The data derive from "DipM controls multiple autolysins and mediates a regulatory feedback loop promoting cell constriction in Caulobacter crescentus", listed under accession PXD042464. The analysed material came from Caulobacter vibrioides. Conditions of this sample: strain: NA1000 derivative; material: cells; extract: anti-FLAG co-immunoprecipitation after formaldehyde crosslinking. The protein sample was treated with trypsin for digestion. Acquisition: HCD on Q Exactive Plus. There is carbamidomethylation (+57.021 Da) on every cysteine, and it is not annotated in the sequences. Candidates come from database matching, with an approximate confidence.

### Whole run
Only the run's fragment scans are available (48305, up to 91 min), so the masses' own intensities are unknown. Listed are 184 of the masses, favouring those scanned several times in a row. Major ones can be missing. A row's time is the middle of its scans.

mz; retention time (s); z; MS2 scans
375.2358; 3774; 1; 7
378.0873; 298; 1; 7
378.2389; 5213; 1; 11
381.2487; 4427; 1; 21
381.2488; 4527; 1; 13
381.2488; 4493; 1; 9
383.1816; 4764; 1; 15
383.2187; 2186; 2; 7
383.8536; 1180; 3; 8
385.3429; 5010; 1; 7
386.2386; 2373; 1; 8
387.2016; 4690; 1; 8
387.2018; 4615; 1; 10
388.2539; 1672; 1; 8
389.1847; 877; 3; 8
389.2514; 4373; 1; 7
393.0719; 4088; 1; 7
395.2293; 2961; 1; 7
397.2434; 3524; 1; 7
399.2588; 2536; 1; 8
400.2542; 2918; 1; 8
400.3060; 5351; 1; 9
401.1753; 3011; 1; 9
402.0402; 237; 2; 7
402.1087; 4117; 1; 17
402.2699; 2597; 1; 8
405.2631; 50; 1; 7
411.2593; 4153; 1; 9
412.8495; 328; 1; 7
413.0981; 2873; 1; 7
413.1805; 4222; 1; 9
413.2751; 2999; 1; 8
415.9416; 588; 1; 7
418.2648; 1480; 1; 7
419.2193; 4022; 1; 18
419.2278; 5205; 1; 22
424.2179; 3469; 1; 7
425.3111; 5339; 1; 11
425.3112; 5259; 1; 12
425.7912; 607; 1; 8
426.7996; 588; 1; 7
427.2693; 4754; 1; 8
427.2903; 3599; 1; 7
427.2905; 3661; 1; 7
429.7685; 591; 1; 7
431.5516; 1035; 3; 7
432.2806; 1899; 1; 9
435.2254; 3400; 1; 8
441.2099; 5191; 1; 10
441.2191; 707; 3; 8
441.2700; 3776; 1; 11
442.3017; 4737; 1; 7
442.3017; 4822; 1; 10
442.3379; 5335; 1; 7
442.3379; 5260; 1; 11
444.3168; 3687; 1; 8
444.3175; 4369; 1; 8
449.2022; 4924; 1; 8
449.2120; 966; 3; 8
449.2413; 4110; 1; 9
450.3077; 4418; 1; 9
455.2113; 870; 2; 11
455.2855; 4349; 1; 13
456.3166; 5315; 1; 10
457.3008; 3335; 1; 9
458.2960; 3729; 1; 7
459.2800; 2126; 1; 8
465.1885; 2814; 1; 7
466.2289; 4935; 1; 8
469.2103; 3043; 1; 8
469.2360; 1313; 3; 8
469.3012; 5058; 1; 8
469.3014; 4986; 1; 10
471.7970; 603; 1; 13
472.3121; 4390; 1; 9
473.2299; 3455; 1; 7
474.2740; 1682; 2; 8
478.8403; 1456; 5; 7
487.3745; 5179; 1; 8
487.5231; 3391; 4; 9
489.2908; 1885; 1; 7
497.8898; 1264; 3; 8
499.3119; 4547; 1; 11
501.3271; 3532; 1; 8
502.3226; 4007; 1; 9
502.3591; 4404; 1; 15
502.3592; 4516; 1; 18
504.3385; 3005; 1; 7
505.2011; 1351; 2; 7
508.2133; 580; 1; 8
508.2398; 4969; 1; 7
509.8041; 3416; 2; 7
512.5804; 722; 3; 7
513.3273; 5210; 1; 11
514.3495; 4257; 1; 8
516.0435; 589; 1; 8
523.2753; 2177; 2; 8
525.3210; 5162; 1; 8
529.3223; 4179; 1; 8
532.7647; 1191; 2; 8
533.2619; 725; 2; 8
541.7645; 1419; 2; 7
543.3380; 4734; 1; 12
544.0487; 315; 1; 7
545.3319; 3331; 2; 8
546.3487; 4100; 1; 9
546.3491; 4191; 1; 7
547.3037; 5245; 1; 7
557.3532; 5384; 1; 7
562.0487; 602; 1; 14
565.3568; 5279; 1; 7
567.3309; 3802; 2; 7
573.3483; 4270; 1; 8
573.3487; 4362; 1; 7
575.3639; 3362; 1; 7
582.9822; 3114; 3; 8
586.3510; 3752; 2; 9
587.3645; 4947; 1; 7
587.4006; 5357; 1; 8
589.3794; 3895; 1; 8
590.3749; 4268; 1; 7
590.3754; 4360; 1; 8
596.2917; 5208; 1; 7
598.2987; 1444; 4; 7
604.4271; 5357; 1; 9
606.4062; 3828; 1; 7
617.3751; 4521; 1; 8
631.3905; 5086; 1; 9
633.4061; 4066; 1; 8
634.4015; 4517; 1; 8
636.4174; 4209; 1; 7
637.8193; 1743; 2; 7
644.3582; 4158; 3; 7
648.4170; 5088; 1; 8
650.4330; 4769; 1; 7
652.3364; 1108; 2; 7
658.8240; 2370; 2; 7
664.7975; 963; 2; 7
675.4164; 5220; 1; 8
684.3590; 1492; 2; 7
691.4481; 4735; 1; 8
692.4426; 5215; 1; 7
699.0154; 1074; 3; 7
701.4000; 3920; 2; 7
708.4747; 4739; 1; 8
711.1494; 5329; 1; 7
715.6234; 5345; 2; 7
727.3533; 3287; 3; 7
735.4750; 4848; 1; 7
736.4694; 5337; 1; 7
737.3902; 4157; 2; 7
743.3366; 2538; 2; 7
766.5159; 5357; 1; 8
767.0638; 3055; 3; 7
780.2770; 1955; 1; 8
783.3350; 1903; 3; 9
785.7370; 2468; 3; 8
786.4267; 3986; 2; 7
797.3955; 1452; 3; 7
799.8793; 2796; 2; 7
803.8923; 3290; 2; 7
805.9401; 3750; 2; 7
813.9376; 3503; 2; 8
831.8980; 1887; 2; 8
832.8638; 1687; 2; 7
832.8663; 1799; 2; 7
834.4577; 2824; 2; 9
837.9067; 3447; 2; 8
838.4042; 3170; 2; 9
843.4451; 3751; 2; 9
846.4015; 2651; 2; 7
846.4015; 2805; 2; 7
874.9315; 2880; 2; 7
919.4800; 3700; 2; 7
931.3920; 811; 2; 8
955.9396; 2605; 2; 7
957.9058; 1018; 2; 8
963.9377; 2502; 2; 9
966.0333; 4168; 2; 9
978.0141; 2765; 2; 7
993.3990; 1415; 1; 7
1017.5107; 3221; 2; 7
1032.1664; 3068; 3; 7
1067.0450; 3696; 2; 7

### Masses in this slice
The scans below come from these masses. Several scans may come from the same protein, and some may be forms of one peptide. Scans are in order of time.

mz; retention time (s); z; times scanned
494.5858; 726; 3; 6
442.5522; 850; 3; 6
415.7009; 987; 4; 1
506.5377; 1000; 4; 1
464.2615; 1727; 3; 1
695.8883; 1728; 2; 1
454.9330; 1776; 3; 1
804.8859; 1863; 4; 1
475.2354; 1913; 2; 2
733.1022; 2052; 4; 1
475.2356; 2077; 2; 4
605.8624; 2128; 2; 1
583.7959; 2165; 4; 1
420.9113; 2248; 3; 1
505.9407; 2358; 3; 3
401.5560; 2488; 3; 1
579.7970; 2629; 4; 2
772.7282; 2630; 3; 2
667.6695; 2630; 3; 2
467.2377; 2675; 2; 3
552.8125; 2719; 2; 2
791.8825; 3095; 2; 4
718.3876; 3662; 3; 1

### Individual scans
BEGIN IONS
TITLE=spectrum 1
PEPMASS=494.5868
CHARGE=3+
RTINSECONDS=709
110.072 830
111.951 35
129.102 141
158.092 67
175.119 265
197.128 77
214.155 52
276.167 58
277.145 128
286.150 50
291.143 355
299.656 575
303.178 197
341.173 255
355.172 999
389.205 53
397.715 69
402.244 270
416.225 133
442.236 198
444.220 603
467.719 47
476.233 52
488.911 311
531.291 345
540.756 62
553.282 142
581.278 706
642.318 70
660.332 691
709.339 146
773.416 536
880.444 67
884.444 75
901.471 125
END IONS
Fragment assignments: 110.072 -> H immonium, 158.092 -> b3 2+, 175.119 -> y1, 286.150 -> y3-NH3, 291.143 -> b5 2+, 303.178 -> y3, 355.172 -> b6 2+, 402.244 -> y4, 416.225 -> a4, 442.236 -> y8-H2O 2+, 444.220 -> b4, 467.719 -> b8-NH3 2+, 476.233 -> b8 2+, 488.911 -> parent-NH3 3+, 531.291 -> y5, 540.756 -> b9 2+, 553.282 -> a5, 581.278 -> b5, 642.318 -> y6-H2O, 660.332 -> y6, 709.339 -> b6, 773.416 -> y7, 884.444 -> y8-NH3, 901.471 -> y8
First choice: RSAEHQIEEVGAR
How sure: 99%
Competing matches: -
Protein: Ketol-acid reductoisomerase (NADP(+)) (ilvC, B8GXW2)

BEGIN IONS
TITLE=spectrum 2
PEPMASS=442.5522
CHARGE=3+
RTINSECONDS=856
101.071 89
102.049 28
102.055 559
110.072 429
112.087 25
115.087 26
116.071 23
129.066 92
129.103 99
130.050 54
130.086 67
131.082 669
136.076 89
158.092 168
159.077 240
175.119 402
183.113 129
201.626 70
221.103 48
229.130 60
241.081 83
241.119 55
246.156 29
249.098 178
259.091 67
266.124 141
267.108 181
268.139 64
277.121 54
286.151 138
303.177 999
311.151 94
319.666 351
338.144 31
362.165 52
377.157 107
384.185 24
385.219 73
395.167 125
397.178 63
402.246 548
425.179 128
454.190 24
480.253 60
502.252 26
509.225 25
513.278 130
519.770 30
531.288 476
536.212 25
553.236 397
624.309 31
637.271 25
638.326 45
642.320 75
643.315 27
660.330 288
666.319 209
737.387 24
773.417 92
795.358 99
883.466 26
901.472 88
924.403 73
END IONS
Relative to scan 1, this peptide measures about 156.10 Da lighter. The peaks in common include scan 1's y1, y3, y4, y5, y6, y7 and y8. Moved by the same mass, divided by the ion's charge: that scan's b5 to 425.179 (b4 here), b6 to 553.236 (b5 here), b6 2+ to 277.121 (b5 2+ here).
Fragment assignments: 101.071 -> Q immonium, 102.055 -> E immonium, 110.072 -> H immonium, 112.087 -> R-NH3 immonium, 129.066 -> internal-GA, 131.082 -> a2, 158.092 -> y1-NH3, 159.077 -> b2, 175.119 -> y1, 201.626 -> y4 2+, 229.130 -> y2-NH3, 241.081 -> internal-EE-H2O, 246.156 -> y2, 249.098 -> internal-EH-H2O, 259.091 -> internal-EE, 266.124 -> internal-HQ, 267.108 -> internal-EH, 277.121 -> b5 2+, 286.151 -> y3-NH3, 303.177 -> y3, 338.144 -> internal-AEH, 377.157 -> internal-EHQ-H2O, 385.219 -> y4-NH3, 395.167 -> internal-EHQ, 402.246 -> y4, 425.179 -> b4, 454.190 -> b8-NH3 2+, 513.278 -> y5-H2O, 519.770 -> y9 2+, 531.288 -> y5, 536.212 -> b5-NH3, 553.236 -> b5, 638.326 -> a6, 642.320 -> y6-H2O, 660.330 -> y6, 666.319 -> b6, 773.417 -> y7, 795.358 -> b7, 883.466 -> y8-H2O, 901.472 -> y8, 924.403 -> b8
First choice: SAEHQIEEVGAR
How sure: 99%
Competing matches: -
Protein: Ketol-acid reductoisomerase (NADP(+)) (ilvC, B8GXW2)

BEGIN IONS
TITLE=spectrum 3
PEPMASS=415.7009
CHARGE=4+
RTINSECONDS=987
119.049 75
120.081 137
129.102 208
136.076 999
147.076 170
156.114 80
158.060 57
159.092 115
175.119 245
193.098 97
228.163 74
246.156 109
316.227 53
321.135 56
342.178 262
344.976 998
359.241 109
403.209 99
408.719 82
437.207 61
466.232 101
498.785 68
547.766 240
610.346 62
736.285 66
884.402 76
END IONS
Fragment assignments: 136.076 -> Y immonium, 175.119 -> y1, 246.156 -> y2, 359.241 -> y3, 403.209 -> b3, 408.719 -> y7 2+, 466.232 -> y8 2+, 547.766 -> y9 2+
First choice: M(+15.99)RVYYDRDADLAR
How sure: 90%
Competing matches: -
Protein: Ketol-acid reductoisomerase (NADP(+)) (ilvC, B8GXW2)

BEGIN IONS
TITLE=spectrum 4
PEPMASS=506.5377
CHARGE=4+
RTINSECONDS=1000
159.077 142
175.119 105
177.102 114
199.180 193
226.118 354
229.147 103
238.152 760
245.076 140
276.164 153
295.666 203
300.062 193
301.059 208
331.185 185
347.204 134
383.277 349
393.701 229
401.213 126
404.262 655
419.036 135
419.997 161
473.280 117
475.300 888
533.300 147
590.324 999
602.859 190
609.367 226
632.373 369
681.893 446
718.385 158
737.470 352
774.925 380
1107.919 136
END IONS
Fragment assignments: 159.077 -> internal-TG, 199.180 -> a2, 226.118 -> internal-PQ, 229.147 -> y4-H2O 2+, 238.152 -> y4 2+, 295.666 -> y5 2+, 331.185 -> y6 2+, 383.277 -> b3, 401.213 -> y8-H2O 2+, 404.262 -> y3, 473.280 -> b8-NH3 2+, 475.300 -> y4, 590.324 -> y5, 602.859 -> b10 2+, 609.367 -> b5, 681.893 -> b12 2+, 718.385 -> y7, 737.470 -> b6, 774.925 -> b14 2+
First choice: LIRPEKPQIETGADATRK
How sure: 99%
Competing matches: -
Protein: DNA-directed RNA polymerase subunit alpha (rpoA, B8H4F8)

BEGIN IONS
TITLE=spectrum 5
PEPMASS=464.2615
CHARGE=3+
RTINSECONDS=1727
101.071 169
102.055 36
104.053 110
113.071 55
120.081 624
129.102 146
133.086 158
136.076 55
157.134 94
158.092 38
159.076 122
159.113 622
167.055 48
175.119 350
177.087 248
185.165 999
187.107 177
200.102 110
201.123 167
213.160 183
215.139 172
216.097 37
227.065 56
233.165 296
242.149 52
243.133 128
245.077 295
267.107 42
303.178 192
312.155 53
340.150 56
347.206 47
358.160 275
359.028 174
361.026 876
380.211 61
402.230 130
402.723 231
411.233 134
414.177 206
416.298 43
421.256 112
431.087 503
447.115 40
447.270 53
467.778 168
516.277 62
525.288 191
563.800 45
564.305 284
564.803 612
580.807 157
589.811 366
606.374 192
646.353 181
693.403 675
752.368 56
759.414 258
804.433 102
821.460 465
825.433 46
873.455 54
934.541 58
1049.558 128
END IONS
Fragment assignments: 101.071 -> Q immonium, 102.055 -> E immonium, 120.081 -> F immonium, 158.092 -> y1-NH3, 175.119 -> y1, 185.165 -> a2, 213.160 -> b2, 215.139 -> internal-LE-CO, 216.097 -> internal-QS, 227.065 -> internal-ED-H2O, 242.149 -> internal-IQ, 243.133 -> internal-LE, 245.077 -> internal-ED, 340.150 -> internal-LED-H2O, 347.206 -> y6 2+, 358.160 -> internal-LED, 402.230 -> y7-H2O 2+, 402.723 -> y7-NH3 2+, 411.233 -> y7 2+, 421.256 -> y3, 467.778 -> y8 2+, 516.277 -> y9-H2O 2+, 525.288 -> y9 2+, 580.807 -> y10-H2O 2+, 589.811 -> y10 2+, 606.374 -> y5, 646.353 -> y11 2+, 693.403 -> y6, 804.433 -> y7-NH3, 821.460 -> y7, 934.541 -> y8, 1049.558 -> y9
First choice: VLEDIQSGKFVR
How sure: 99%
Competing matches: -
Protein: Ketol-acid reductoisomerase (NADP(+)) (ilvC, B8GXW2)

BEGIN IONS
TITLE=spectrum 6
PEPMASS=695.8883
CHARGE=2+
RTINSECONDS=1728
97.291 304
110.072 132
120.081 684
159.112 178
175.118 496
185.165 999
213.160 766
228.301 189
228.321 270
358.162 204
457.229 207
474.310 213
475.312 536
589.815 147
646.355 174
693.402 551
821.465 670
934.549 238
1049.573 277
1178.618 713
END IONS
Same neutral mass as scan 5, at another charge and at about the same time. Recurring here: scan 5's b2, y1, y6, y7, y8, y9, y10 2+ and y11 2+.
Fragment assignments: 120.081 -> F immonium, 175.118 -> y1, 185.165 -> a2, 213.160 -> b2, 358.162 -> internal-LED, 457.229 -> b4, 589.815 -> y10 2+, 646.355 -> y11 2+, 693.402 -> y6, 821.465 -> y7, 934.549 -> y8, 1049.573 -> y9, 1178.618 -> y10
First choice: VLEDIQSGKFVR
How sure: 99%
Competing matches: -
Protein: Ketol-acid reductoisomerase (NADP(+)) (ilvC, B8GXW2)

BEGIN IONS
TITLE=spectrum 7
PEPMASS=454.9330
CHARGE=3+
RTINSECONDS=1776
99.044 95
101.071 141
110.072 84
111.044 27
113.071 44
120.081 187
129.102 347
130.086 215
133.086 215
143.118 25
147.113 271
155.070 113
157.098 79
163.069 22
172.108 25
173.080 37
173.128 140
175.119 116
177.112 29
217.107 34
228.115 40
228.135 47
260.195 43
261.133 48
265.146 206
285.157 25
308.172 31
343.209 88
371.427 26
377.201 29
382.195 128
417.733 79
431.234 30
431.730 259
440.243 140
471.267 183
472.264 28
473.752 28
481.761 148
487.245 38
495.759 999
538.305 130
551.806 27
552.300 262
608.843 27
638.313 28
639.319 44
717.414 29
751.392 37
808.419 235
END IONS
Fragment assignments: 101.071 -> Q immonium, 120.081 -> F immonium, 129.102 -> y1-H2O, 130.086 -> y1-NH3, 147.113 -> y1, 228.135 -> internal-VQ, 260.195 -> y2, 265.146 -> b4 2+, 382.195 -> b6 2+, 431.730 -> b7 2+, 487.245 -> b8-NH3 2+, 495.759 -> b8 2+, 552.300 -> b9 2+, 608.843 -> b10 2+
First choice: RRTDSFVQILK
How sure: 99%
Competing matches: -
Protein: SapC surface layer protein (CCNA_00215, A0A0H3C4Q7)

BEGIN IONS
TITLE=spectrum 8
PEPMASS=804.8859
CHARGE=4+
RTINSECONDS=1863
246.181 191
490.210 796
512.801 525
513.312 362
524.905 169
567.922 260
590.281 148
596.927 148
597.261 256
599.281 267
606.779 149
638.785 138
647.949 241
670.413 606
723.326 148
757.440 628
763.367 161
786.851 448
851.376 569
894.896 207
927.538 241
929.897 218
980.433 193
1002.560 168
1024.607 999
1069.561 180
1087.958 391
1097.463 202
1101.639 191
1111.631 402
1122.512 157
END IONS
Fragment assignments: 246.181 -> y2, 490.210 -> b4, 512.801 -> y10 2+, 524.905 -> b16 3+, 567.922 -> b17 3+, 596.927 -> b18 3+, 597.261 -> b18 3+ 13C, 638.785 -> b12 2+, 670.413 -> y6, 757.440 -> y7, 786.851 -> b16 2+, 851.376 -> b17 2+, 894.896 -> b18 2+, 927.538 -> y9, 929.897 -> b19-NH3 2+, 980.433 -> b20-NH3 2+, 1024.607 -> y10, 1087.958 -> b22-H2O 2+, 1111.631 -> y11
First choice: MRSDPAHSAHEGPAGAESSTESPGLSPVLDVK
How sure: 90%
Competing matches: -
Protein: Ribosomal silencing factor RsfS (rsfS, A0A0H3CCI2)

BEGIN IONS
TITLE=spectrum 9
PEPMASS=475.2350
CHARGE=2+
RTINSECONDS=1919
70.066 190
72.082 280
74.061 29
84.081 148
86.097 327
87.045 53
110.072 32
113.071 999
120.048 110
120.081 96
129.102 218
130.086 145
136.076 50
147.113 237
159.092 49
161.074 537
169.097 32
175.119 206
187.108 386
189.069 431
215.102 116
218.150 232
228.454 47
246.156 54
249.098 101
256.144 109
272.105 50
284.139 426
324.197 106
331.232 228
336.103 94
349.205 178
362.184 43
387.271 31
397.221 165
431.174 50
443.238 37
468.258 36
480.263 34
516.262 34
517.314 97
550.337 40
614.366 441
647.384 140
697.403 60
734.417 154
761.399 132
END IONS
Fragment assignments: 70.066 -> P immonium, 84.081 -> K-NH3 immonium, 86.097 -> L/I immonium, 129.102 -> y1-H2O, 130.086 -> y1-NH3, 147.113 -> y1, 159.092 -> W immonium, 161.074 -> a2, 189.069 -> b2, 218.150 -> y2, 256.144 -> internal-PW-CO, 272.105 -> b3-CH4SO, 284.139 -> internal-PW, 331.232 -> y3, 336.103 -> b3, 397.221 -> internal-PWI, 431.174 -> internal-M(+15.99)PW, 443.238 -> parent-CH4SO 2+, 468.258 -> internal-PWIA, 517.314 -> y4, 614.366 -> y5, 697.403 -> y6-CH4SO, 761.399 -> y6
First choice: GMM(+15.99)PWIAK
How sure: 99%
Competing matches: -
Protein: Ketol-acid reductoisomerase (NADP(+)) (ilvC, B8GXW2)
Looks chimeric with: DVSPYVLR/2 at m/z 474.76, with 175.119 -> y1, 215.102 -> b2, 387.271 -> y3, 550.337 -> y4, 647.384 -> y5, 734.417 -> y6

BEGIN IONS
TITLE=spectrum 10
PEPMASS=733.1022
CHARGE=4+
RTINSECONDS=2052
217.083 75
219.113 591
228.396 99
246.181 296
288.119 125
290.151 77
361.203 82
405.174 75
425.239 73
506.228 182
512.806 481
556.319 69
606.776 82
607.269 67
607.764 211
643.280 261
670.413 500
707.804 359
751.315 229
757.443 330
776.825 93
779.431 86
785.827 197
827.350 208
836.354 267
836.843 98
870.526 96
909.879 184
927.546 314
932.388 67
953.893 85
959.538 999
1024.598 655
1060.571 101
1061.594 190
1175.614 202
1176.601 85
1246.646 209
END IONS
Against scan 8, the neutral mass is about 287.13 Da lighter. Recurring here: scan 8's y2, y6, y7, y9, y10 and y10 2+. Moved by the same mass, divided by the ion's charge: scan 8's b16 2+ to 643.280 (b14 2+ here), b17 2+ to 707.804 (b15 2+ here), b18 2+ to 751.315 (b16 2+ here).
Fragment assignments: 217.083 -> internal-ES, 246.181 -> y2, 288.119 -> internal-AES, 361.203 -> y3, 425.239 -> internal-PVLD, 512.806 -> y10 2+, 556.319 -> y11 2+, 607.764 -> b13 2+, 643.280 -> b14 2+, 670.413 -> y6, 707.804 -> b15 2+, 751.315 -> b16 2+, 757.443 -> y7, 785.827 -> b17-H2O 2+, 836.354 -> b18-H2O 2+, 870.526 -> y8, 909.879 -> b19 2+, 927.546 -> y9, 932.388 -> b9, 1024.598 -> y10
First choice: SDPAHSAHEGPAGAESSTESPGLSPVLDVK
How sure: 90%
Competing matches: -
Protein: Ribosomal silencing factor RsfS (rsfS, A0A0H3CCI2)

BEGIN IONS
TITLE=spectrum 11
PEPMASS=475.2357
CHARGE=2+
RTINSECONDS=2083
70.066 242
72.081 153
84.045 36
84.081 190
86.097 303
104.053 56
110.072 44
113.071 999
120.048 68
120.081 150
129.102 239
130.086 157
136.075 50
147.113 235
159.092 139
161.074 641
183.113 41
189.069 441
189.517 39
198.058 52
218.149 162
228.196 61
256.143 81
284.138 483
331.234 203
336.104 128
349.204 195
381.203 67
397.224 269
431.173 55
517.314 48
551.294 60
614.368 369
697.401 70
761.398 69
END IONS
The same precursor as scan 9, but 3 min later. The peaks in common include that scan's b2, b3, y1, y2, y3, y4, y5 and y6.
Fragment assignments: 70.066 -> P immonium, 84.081 -> K-NH3 immonium, 86.097 -> L/I immonium, 104.053 -> M immonium, 129.102 -> y1-H2O, 130.086 -> y1-NH3, 147.113 -> y1, 159.092 -> W immonium, 161.074 -> a2, 189.069 -> b2, 218.149 -> y2, 256.143 -> internal-PW-CO, 284.138 -> internal-PW, 331.234 -> y3, 336.104 -> b3, 349.204 -> y6-CH4SO 2+, 381.203 -> y6 2+, 397.224 -> internal-PWI, 431.173 -> internal-M(+15.99)PW, 517.314 -> y4, 614.368 -> y5, 697.401 -> y6-CH4SO, 761.398 -> y6
First choice: GMM(+15.99)PWIAK
How sure: 99%
Competing matches: -
Protein: Ketol-acid reductoisomerase (NADP(+)) (ilvC, B8GXW2)

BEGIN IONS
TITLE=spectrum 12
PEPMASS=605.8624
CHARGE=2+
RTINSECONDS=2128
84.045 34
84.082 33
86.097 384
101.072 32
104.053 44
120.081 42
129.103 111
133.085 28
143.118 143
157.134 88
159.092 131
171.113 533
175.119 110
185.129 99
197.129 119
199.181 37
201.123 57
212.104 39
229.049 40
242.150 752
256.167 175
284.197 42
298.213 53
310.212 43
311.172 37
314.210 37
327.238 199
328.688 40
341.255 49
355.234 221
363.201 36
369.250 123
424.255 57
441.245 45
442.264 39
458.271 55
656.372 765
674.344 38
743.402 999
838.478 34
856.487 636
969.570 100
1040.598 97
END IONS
Fragment assignments: 86.097 -> L/I immonium, 143.118 -> a2, 157.134 -> internal-AL-CO, 171.113 -> b2, 175.119 -> y1, 185.129 -> internal-AL, 197.129 -> internal-PV, 201.123 -> internal-LS, 242.150 -> b3, 256.167 -> internal-AAL, 298.213 -> internal-ALL, 327.238 -> a4, 328.688 -> y6 2+, 355.234 -> b4, 363.201 -> y7-H2O 2+, 369.250 -> internal-AALL, 441.245 -> y4-NH3, 458.271 -> y4, 656.372 -> y6, 743.402 -> y7, 838.478 -> y8-H2O, 856.487 -> y8, 969.570 -> y9, 1040.598 -> y10
First choice: VAALLSPTPVSR
How sure: 99%
Competing matches: -
Protein: DNA recombination-mediator protein A, SMF family (dprA, A0A0H3C9B5)

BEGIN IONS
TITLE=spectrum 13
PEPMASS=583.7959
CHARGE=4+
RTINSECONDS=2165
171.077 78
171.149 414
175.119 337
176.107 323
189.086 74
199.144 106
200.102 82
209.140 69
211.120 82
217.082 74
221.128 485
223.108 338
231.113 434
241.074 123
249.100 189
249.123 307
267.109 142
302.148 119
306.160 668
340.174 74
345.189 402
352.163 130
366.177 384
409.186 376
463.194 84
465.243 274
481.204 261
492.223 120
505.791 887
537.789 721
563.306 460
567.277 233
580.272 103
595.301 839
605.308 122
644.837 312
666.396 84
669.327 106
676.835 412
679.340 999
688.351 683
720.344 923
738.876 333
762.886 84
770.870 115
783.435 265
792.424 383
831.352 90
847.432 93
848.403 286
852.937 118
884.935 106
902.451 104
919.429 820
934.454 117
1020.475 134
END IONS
Fragment assignments: 171.149 -> a2, 175.119 -> y1, 199.144 -> b2, 340.174 -> b6 2+, 345.189 -> y3-CH4SO, 352.163 -> internal-HVD, 366.177 -> internal-VEH, 409.186 -> y3, 465.243 -> b4, 481.204 -> internal-EHVD, 505.791 -> y9-CH4SO 2+, 537.789 -> y9 2+, 563.306 -> y10-CH4SO 2+, 595.301 -> y10 2+, 644.837 -> y11-CH4SO 2+, 676.835 -> y11 2+, 679.340 -> b6, 688.351 -> y12-CH4SO 2+, 720.344 -> y12 2+, 738.876 -> y13-CH4SO 2+, 770.870 -> y13 2+, 783.435 -> y7-CH4SO, 792.424 -> b7, 847.432 -> y7, 884.935 -> y15 2+, 934.454 -> y16 2+
First choice: VVEHVDITSYDARPIIDSM(+15.99)R
How sure: 99%
Competing matches: -
Protein: Deoxyhypusine synthase-like protein (CC_0359, Q9AB72)
Looks chimeric with: FTAQDIADMR/2 at m/z 584.28, with 249.123 -> b2, 306.160 -> y2, 492.223 -> y4, 605.308 -> y5, 919.429 -> y8, 1020.475 -> y9

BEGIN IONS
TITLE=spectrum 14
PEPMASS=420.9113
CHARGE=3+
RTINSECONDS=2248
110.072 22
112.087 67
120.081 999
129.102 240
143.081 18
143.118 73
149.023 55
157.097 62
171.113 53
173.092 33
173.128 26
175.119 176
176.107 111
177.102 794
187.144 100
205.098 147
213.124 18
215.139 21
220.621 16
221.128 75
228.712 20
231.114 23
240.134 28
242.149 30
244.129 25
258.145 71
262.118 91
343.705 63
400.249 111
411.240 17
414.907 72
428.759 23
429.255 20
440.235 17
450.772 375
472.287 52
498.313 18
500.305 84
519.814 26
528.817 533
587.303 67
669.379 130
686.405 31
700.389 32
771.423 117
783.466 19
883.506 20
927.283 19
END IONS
Fragment assignments: 112.087 -> R-NH3 immonium, 120.081 -> F immonium, 129.102 -> internal-GV-CO, 143.118 -> internal-LG-CO, 157.097 -> internal-GV, 171.113 -> internal-LG, 175.119 -> y1, 177.102 -> a2, 187.144 -> internal-TL-CO, 205.098 -> b2, 215.139 -> internal-TL, 240.134 -> internal-GVT-H2O, 258.145 -> internal-GVT, 262.118 -> b3, 343.705 -> y6 2+, 400.249 -> y7 2+, 414.907 -> parent-H2O 3+, 450.772 -> y8 2+, 498.313 -> y4-NH3, 500.305 -> y9 2+, 519.814 -> y10-H2O 2+, 528.817 -> y10 2+, 669.379 -> y6-NH3, 686.405 -> y6, 883.506 -> y8-NH3
First choice: GFGVTLGNALRR
How sure: 99%
Competing matches: -
Protein: DNA-directed RNA polymerase subunit alpha (rpoA, B8H4F8)

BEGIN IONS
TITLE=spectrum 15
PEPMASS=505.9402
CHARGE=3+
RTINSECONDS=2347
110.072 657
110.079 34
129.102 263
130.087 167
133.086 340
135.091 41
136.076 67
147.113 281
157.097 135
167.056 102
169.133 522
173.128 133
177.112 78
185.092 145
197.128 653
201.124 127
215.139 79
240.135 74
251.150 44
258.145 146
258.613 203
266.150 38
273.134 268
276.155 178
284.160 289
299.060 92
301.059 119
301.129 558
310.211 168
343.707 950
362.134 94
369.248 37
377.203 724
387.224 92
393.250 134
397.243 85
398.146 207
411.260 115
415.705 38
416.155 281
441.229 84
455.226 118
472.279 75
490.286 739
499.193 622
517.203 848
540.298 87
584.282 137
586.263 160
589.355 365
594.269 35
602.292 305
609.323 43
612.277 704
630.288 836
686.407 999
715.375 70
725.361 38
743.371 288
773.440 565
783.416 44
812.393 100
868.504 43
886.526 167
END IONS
Fragment assignments: 110.072 -> H immonium, 129.102 -> y1-H2O, 130.087 -> y1-NH3, 136.076 -> Y immonium, 147.113 -> y1, 157.097 -> internal-SP-CO, 169.133 -> internal-PV-CO, 173.128 -> internal-LS-CO, 185.092 -> internal-SP, 197.128 -> internal-PV, 201.124 -> internal-LS, 215.139 -> internal-TI, 258.145 -> y2-H2O, 266.150 -> internal-SPV-H2O, 273.134 -> a2, 276.155 -> y2, 284.160 -> internal-SPV, 301.129 -> b2, 310.211 -> internal-PVI, 343.707 -> y6 2+, 377.203 -> y3, 387.224 -> y7 2+, 397.243 -> internal-LSPV, 398.146 -> b3-H2O, 411.260 -> internal-ILSP, 415.705 -> b7 2+, 416.155 -> b3, 455.226 -> b8-H2O 2+, 472.279 -> y4-H2O, 490.286 -> y4, 499.193 -> b4-H2O, 517.203 -> b4, 540.298 -> internal-PVITE, 589.355 -> y5, 602.292 -> a5, 612.277 -> b5-H2O, 630.288 -> b5, 686.407 -> y6, 715.375 -> a6, 725.361 -> b6-H2O, 743.371 -> b6, 773.440 -> y7, 812.393 -> b7-H2O, 886.526 -> y8
First choice: HYDTILSPVITEK
How sure: 99%
Competing matches: -
Protein: Large ribosomal subunit protein uL23 (rplW, B8H4D6)

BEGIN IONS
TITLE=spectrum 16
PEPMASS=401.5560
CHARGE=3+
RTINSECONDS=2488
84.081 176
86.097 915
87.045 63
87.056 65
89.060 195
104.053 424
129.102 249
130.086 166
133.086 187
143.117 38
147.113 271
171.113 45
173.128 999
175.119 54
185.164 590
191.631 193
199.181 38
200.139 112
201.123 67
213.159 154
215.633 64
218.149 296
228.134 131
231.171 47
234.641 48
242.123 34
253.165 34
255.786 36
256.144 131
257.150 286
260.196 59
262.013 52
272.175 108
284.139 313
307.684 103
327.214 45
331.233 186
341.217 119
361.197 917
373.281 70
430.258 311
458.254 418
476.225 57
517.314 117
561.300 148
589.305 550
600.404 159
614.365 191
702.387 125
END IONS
Relative to scan 11, the neutral mass is about 253.19 Da heavier. The peaks in common include scan 11's y1, y2, y3, y4 and y5. Shifted by that mass: that scan's b3 to 589.305 (b5 here).
Fragment assignments: 84.081 -> K-NH3 immonium, 86.097 -> L/I immonium, 104.053 -> M immonium, 129.102 -> y1-H2O, 130.086 -> y1-NH3, 147.113 -> y1, 200.139 -> y2-H2O, 201.123 -> y2-NH3, 218.149 -> y2, 253.165 -> b2-NH3, 307.684 -> y5 2+, 327.214 -> b3, 331.233 -> y3, 430.258 -> a4, 458.254 -> b4, 517.314 -> y4, 561.300 -> a5, 589.305 -> b5, 614.365 -> y5
First choice: LRGMMPWIAK
How sure: 99%
Competing matches: -
Protein: Ketol-acid reductoisomerase (NADP(+)) (ilvC, B8GXW2)

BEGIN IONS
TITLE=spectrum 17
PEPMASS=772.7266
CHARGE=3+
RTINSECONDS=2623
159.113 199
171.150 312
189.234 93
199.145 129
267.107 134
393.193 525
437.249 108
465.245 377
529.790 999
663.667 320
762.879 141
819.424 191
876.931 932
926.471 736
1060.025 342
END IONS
Against scan 13, the neutral mass is about 16.00 Da lighter. Shared peaks include scan 13's b2 and b4. Shifted by that mass, divided by the ion's charge: scan 13's y3 to 393.193, y9 2+ to 529.790, y13 2+ to 762.879, y15 2+ to 876.931, y16 2+ to 926.471.
Fragment assignments: 171.150 -> a2, 199.145 -> b2, 267.107 -> internal-EH, 393.193 -> y3, 437.249 -> a4, 465.245 -> b4, 529.790 -> y9 2+, 663.667 -> y17 3+, 762.879 -> y13 2+, 819.424 -> y14 2+, 876.931 -> y15 2+, 926.471 -> y16 2+
First choice: VVEHVDITSYDARPIIDSMR
How sure: 90%
Competing matches: -
Protein: Deoxyhypusine synthase-like protein (CC_0359, Q9AB72)

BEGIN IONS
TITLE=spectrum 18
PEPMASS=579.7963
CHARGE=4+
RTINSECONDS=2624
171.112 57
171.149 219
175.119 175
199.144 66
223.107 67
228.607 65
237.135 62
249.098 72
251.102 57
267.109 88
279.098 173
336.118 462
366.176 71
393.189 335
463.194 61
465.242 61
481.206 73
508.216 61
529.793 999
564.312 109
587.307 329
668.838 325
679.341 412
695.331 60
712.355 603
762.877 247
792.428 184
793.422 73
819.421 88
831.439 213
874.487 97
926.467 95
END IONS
Same neutral mass as scan 17, at another charge and at about the same time. Shared peaks include that scan's b2, b4, y3, y9 2+, y13 2+, y14 2+ and y16 2+.
Fragment assignments: 171.149 -> a2, 175.119 -> y1, 199.144 -> b2, 223.107 -> internal-SY-CO, 237.135 -> internal-HV, 249.098 -> internal-EH-H2O, 251.102 -> internal-SY, 267.109 -> internal-EH, 279.098 -> internal-YD, 366.176 -> internal-VEH, 393.189 -> y3, 465.242 -> b4, 481.206 -> internal-EHVD, 508.216 -> y4, 529.793 -> y9 2+, 564.312 -> b5, 587.307 -> y10 2+, 668.838 -> y11 2+, 679.341 -> b6, 712.355 -> y12 2+, 762.877 -> y13 2+, 792.428 -> b7, 819.421 -> y14 2+, 831.439 -> y7, 926.467 -> y16 2+
First choice: VVEHVDITSYDARPIIDSMR
How sure: 99%
Competing matches: -
Protein: Deoxyhypusine synthase-like protein (CC_0359, Q9AB72)

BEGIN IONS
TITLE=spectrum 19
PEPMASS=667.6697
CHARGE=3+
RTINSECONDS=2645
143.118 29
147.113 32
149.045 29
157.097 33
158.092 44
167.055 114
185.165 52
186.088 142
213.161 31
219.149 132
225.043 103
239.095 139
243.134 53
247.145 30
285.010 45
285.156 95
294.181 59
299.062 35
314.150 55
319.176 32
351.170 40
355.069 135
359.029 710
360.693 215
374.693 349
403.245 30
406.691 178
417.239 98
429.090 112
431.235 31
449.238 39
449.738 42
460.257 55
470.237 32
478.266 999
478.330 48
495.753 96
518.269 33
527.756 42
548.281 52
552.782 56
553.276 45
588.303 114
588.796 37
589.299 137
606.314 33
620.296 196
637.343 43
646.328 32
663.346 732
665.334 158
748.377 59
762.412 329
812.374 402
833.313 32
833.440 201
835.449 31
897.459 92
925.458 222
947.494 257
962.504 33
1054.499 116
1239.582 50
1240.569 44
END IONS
Fragment assignments: 147.113 -> y1, 157.097 -> internal-VG, 158.092 -> internal-NA-CO, 186.088 -> internal-NA, 219.149 -> a2, 243.134 -> internal-LE, 247.145 -> b2, 285.156 -> internal-NAV, 294.181 -> y2, 403.245 -> b3, 406.691 -> b6 2+, 460.257 -> y4-H2O, 478.266 -> y4, 518.269 -> b4, 527.756 -> b8 2+, 589.299 -> y5-NH3, 620.296 -> b10 2+, 637.343 -> a5, 663.346 -> y6, 665.334 -> b5, 748.377 -> b6-CH4SO, 762.412 -> y7, 812.374 -> b6, 897.459 -> a7, 925.458 -> b7, 947.494 -> y9, 1054.499 -> b8, 1239.582 -> b10
First choice: FVRDFM(+15.99)LENAVGQPSFK
How sure: 99%
Competing matches: -
Protein: Ketol-acid reductoisomerase (NADP(+)) (ilvC, B8GXW2)

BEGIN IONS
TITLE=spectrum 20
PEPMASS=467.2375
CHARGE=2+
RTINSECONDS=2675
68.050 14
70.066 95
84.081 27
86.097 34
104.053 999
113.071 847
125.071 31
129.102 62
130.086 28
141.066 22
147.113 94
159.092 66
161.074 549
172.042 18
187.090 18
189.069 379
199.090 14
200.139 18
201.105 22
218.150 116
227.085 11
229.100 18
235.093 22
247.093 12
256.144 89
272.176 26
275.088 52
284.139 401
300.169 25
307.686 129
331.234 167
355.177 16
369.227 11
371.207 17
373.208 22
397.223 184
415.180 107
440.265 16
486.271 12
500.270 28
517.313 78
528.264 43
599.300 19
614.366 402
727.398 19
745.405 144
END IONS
Relative to scan 9, this peptide measures about 16.00 Da lighter. The peaks in common include that scan's b2, y1, y2, y3, y4 and y5. Moved by the same mass: scan 9's y6 to 745.405.
Fragment assignments: 70.066 -> P immonium, 84.081 -> K-NH3 immonium, 86.097 -> L/I immonium, 104.053 -> M immonium, 129.102 -> y1-H2O, 130.086 -> y1-NH3, 147.113 -> y1, 159.092 -> W immonium, 161.074 -> a2, 189.069 -> b2, 200.139 -> y2-H2O, 201.105 -> internal-MP-CO, 218.150 -> y2, 229.100 -> internal-MP, 256.144 -> internal-PW-CO, 272.176 -> internal-WI-CO, 284.139 -> internal-PW, 300.169 -> internal-WI, 307.686 -> y5 2+, 331.234 -> y3, 371.207 -> internal-WIA, 373.208 -> y6 2+, 397.223 -> internal-PWI, 415.180 -> internal-MPW, 517.313 -> y4, 528.264 -> internal-MPWI, 614.366 -> y5, 745.405 -> y6
First choice: GMMPWIAK
How sure: 99%
Competing matches: -
Protein: Ketol-acid reductoisomerase (NADP(+)) (ilvC, B8GXW2)

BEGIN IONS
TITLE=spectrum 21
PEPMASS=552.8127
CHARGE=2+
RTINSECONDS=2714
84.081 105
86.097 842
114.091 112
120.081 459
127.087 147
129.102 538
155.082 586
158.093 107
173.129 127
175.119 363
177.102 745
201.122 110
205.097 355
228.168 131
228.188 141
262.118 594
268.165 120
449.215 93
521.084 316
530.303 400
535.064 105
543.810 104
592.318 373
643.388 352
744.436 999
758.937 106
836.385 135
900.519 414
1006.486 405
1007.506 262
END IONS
Compared with scan 14, this peptide measures about 156.10 Da lighter. Recurring here: scan 14's b2, b3 and y1. Shifted by that mass: that scan's y6 to 530.303 (y5 here).
Fragment assignments: 86.097 -> L/I immonium, 120.081 -> F immonium, 158.093 -> y1-NH3, 173.129 -> internal-VT-CO, 175.119 -> y1, 177.102 -> a2, 201.122 -> internal-VT, 205.097 -> b2, 262.118 -> b3, 530.303 -> y5, 543.810 -> parent-H2O 2+, 643.388 -> y6, 744.436 -> y7, 900.519 -> y9
First choice: GFGVTLGNALR
How sure: 99%
Competing matches: -
Protein: DNA-directed RNA polymerase subunit alpha (rpoA, B8H4F8)

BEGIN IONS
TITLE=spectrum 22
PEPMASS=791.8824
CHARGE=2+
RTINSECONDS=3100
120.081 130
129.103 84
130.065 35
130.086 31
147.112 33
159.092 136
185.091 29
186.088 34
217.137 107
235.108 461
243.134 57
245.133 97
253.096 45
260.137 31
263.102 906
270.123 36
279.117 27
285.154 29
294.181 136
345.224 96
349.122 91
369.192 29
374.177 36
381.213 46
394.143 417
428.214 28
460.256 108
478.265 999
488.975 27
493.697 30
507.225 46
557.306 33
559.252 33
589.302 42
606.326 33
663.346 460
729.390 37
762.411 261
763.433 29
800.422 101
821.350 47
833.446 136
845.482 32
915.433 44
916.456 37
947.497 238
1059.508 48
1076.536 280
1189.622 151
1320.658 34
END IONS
Against scan 19, this peptide measures about 418.24 Da lighter. Recurring here: that scan's y1, y2, y4, y6, y7 and y9. Shifted by that mass: scan 19's b6 to 394.143 (b3 here), b7 to 507.225 (b4 here), b10 to 821.350 (b7 here).
Fragment assignments: 120.081 -> F immonium, 129.103 -> y1-H2O, 130.086 -> y1-NH3, 147.112 -> y1, 185.091 -> internal-PS, 186.088 -> internal-NA, 217.137 -> internal-ML-CO, 235.108 -> a2, 243.134 -> internal-LE, 245.133 -> internal-ML, 263.102 -> b2, 279.117 -> internal-FM, 285.154 -> internal-NAV, 294.181 -> y2, 374.177 -> internal-MLE, 381.213 -> y3, 394.143 -> b3, 428.214 -> internal-LENA, 460.256 -> y4-H2O, 478.265 -> y4, 507.225 -> b4, 589.302 -> y5-NH3, 606.326 -> y5, 663.346 -> y6, 762.411 -> y7, 821.350 -> b7, 833.446 -> y8, 947.497 -> y9, 1059.508 -> y10-NH3, 1076.536 -> y10, 1189.622 -> y11, 1320.658 -> y12
First choice: DFMLENAVGQPSFK
How sure: 99%
Competing matches: -
Protein: Ketol-acid reductoisomerase (NADP(+)) (ilvC, B8GXW2)

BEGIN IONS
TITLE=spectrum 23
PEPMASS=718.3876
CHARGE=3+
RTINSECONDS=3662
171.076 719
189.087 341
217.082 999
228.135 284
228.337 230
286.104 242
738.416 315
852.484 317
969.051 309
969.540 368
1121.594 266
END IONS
Fragment assignments: 189.087 -> a2, 217.082 -> b2, 228.135 -> internal-VQ, 286.104 -> b3-H2O, 738.416 -> y12 2+, 969.051 -> y16 2+, 1121.594 -> y9
First choice: TDSFVQILKDNDLFELKK
How sure: 60%
Competing matches: -
Protein: SapC surface layer protein (CCNA_00215, A0A0H3C4Q7), if the peptide is right

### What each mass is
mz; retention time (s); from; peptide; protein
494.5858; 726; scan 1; RSAEHQIEEVGAR; ilvC
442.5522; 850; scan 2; SAEHQIEEVGAR; ilvC
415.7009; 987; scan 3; M(+15.99)RVYYDRDADLAR; ilvC
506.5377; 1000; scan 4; LIRPEKPQIETGADATRK; rpoA
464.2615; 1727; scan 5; VLEDIQSGKFVR; ilvC
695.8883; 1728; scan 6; VLEDIQSGKFVR; ilvC
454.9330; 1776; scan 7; RRTDSFVQILK; SapC surface layer protein (A0A0H3C4Q7)
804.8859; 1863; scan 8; MRSDPAHSAHEGPAGAESSTESPGLSPVLDVK; rsfS
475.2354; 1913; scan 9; GMM(+15.99)PWIAK; ilvC
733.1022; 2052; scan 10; SDPAHSAHEGPAGAESSTESPGLSPVLDVK; rsfS
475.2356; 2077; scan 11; GMM(+15.99)PWIAK; ilvC
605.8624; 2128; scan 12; VAALLSPTPVSR; dprA
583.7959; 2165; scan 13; VVEHVDITSYDARPIIDSM(+15.99)R; CC_0359
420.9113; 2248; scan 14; GFGVTLGNALRR; rpoA
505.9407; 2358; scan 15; HYDTILSPVITEK; rplW
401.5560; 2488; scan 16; LRGMMPWIAK; ilvC
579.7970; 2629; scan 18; VVEHVDITSYDARPIIDSMR; CC_0359
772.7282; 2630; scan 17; VVEHVDITSYDARPIIDSMR; CC_0359
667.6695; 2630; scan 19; FVRDFM(+15.99)LENAVGQPSFK; ilvC
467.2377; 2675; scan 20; GMMPWIAK; ilvC
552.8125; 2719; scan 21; GFGVTLGNALR; rpoA
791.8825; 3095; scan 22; DFMLENAVGQPSFK; ilvC
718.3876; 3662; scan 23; TDSFVQILKDNDLFELKK (uncertain); SapC surface layer protein (A0A0H3C4Q7), if the peptide is right

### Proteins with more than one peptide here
- Scans 1, 2, 3, 5, 6, 9, 11, 16, 19, 20 and 22: 8 peptides of Ketol-acid reductoisomerase (NADP(+)) (ilvC, B8GXW2). These scans cover residues 1-13, 278-303 and 308-330 of its 339 residues.
- Scans 4, 14 and 21: 3 peptides of DNA-directed RNA polymerase subunit alpha (rpoA, B8H4F8). These scans cover residues 9-26 and 37-48 of its 338 residues.
- Scans 8 and 10: 2 peptides of Ribosomal silencing factor RsfS (rsfS, A0A0H3CCI2). These scans cover residues 1-32 of its 143 residues.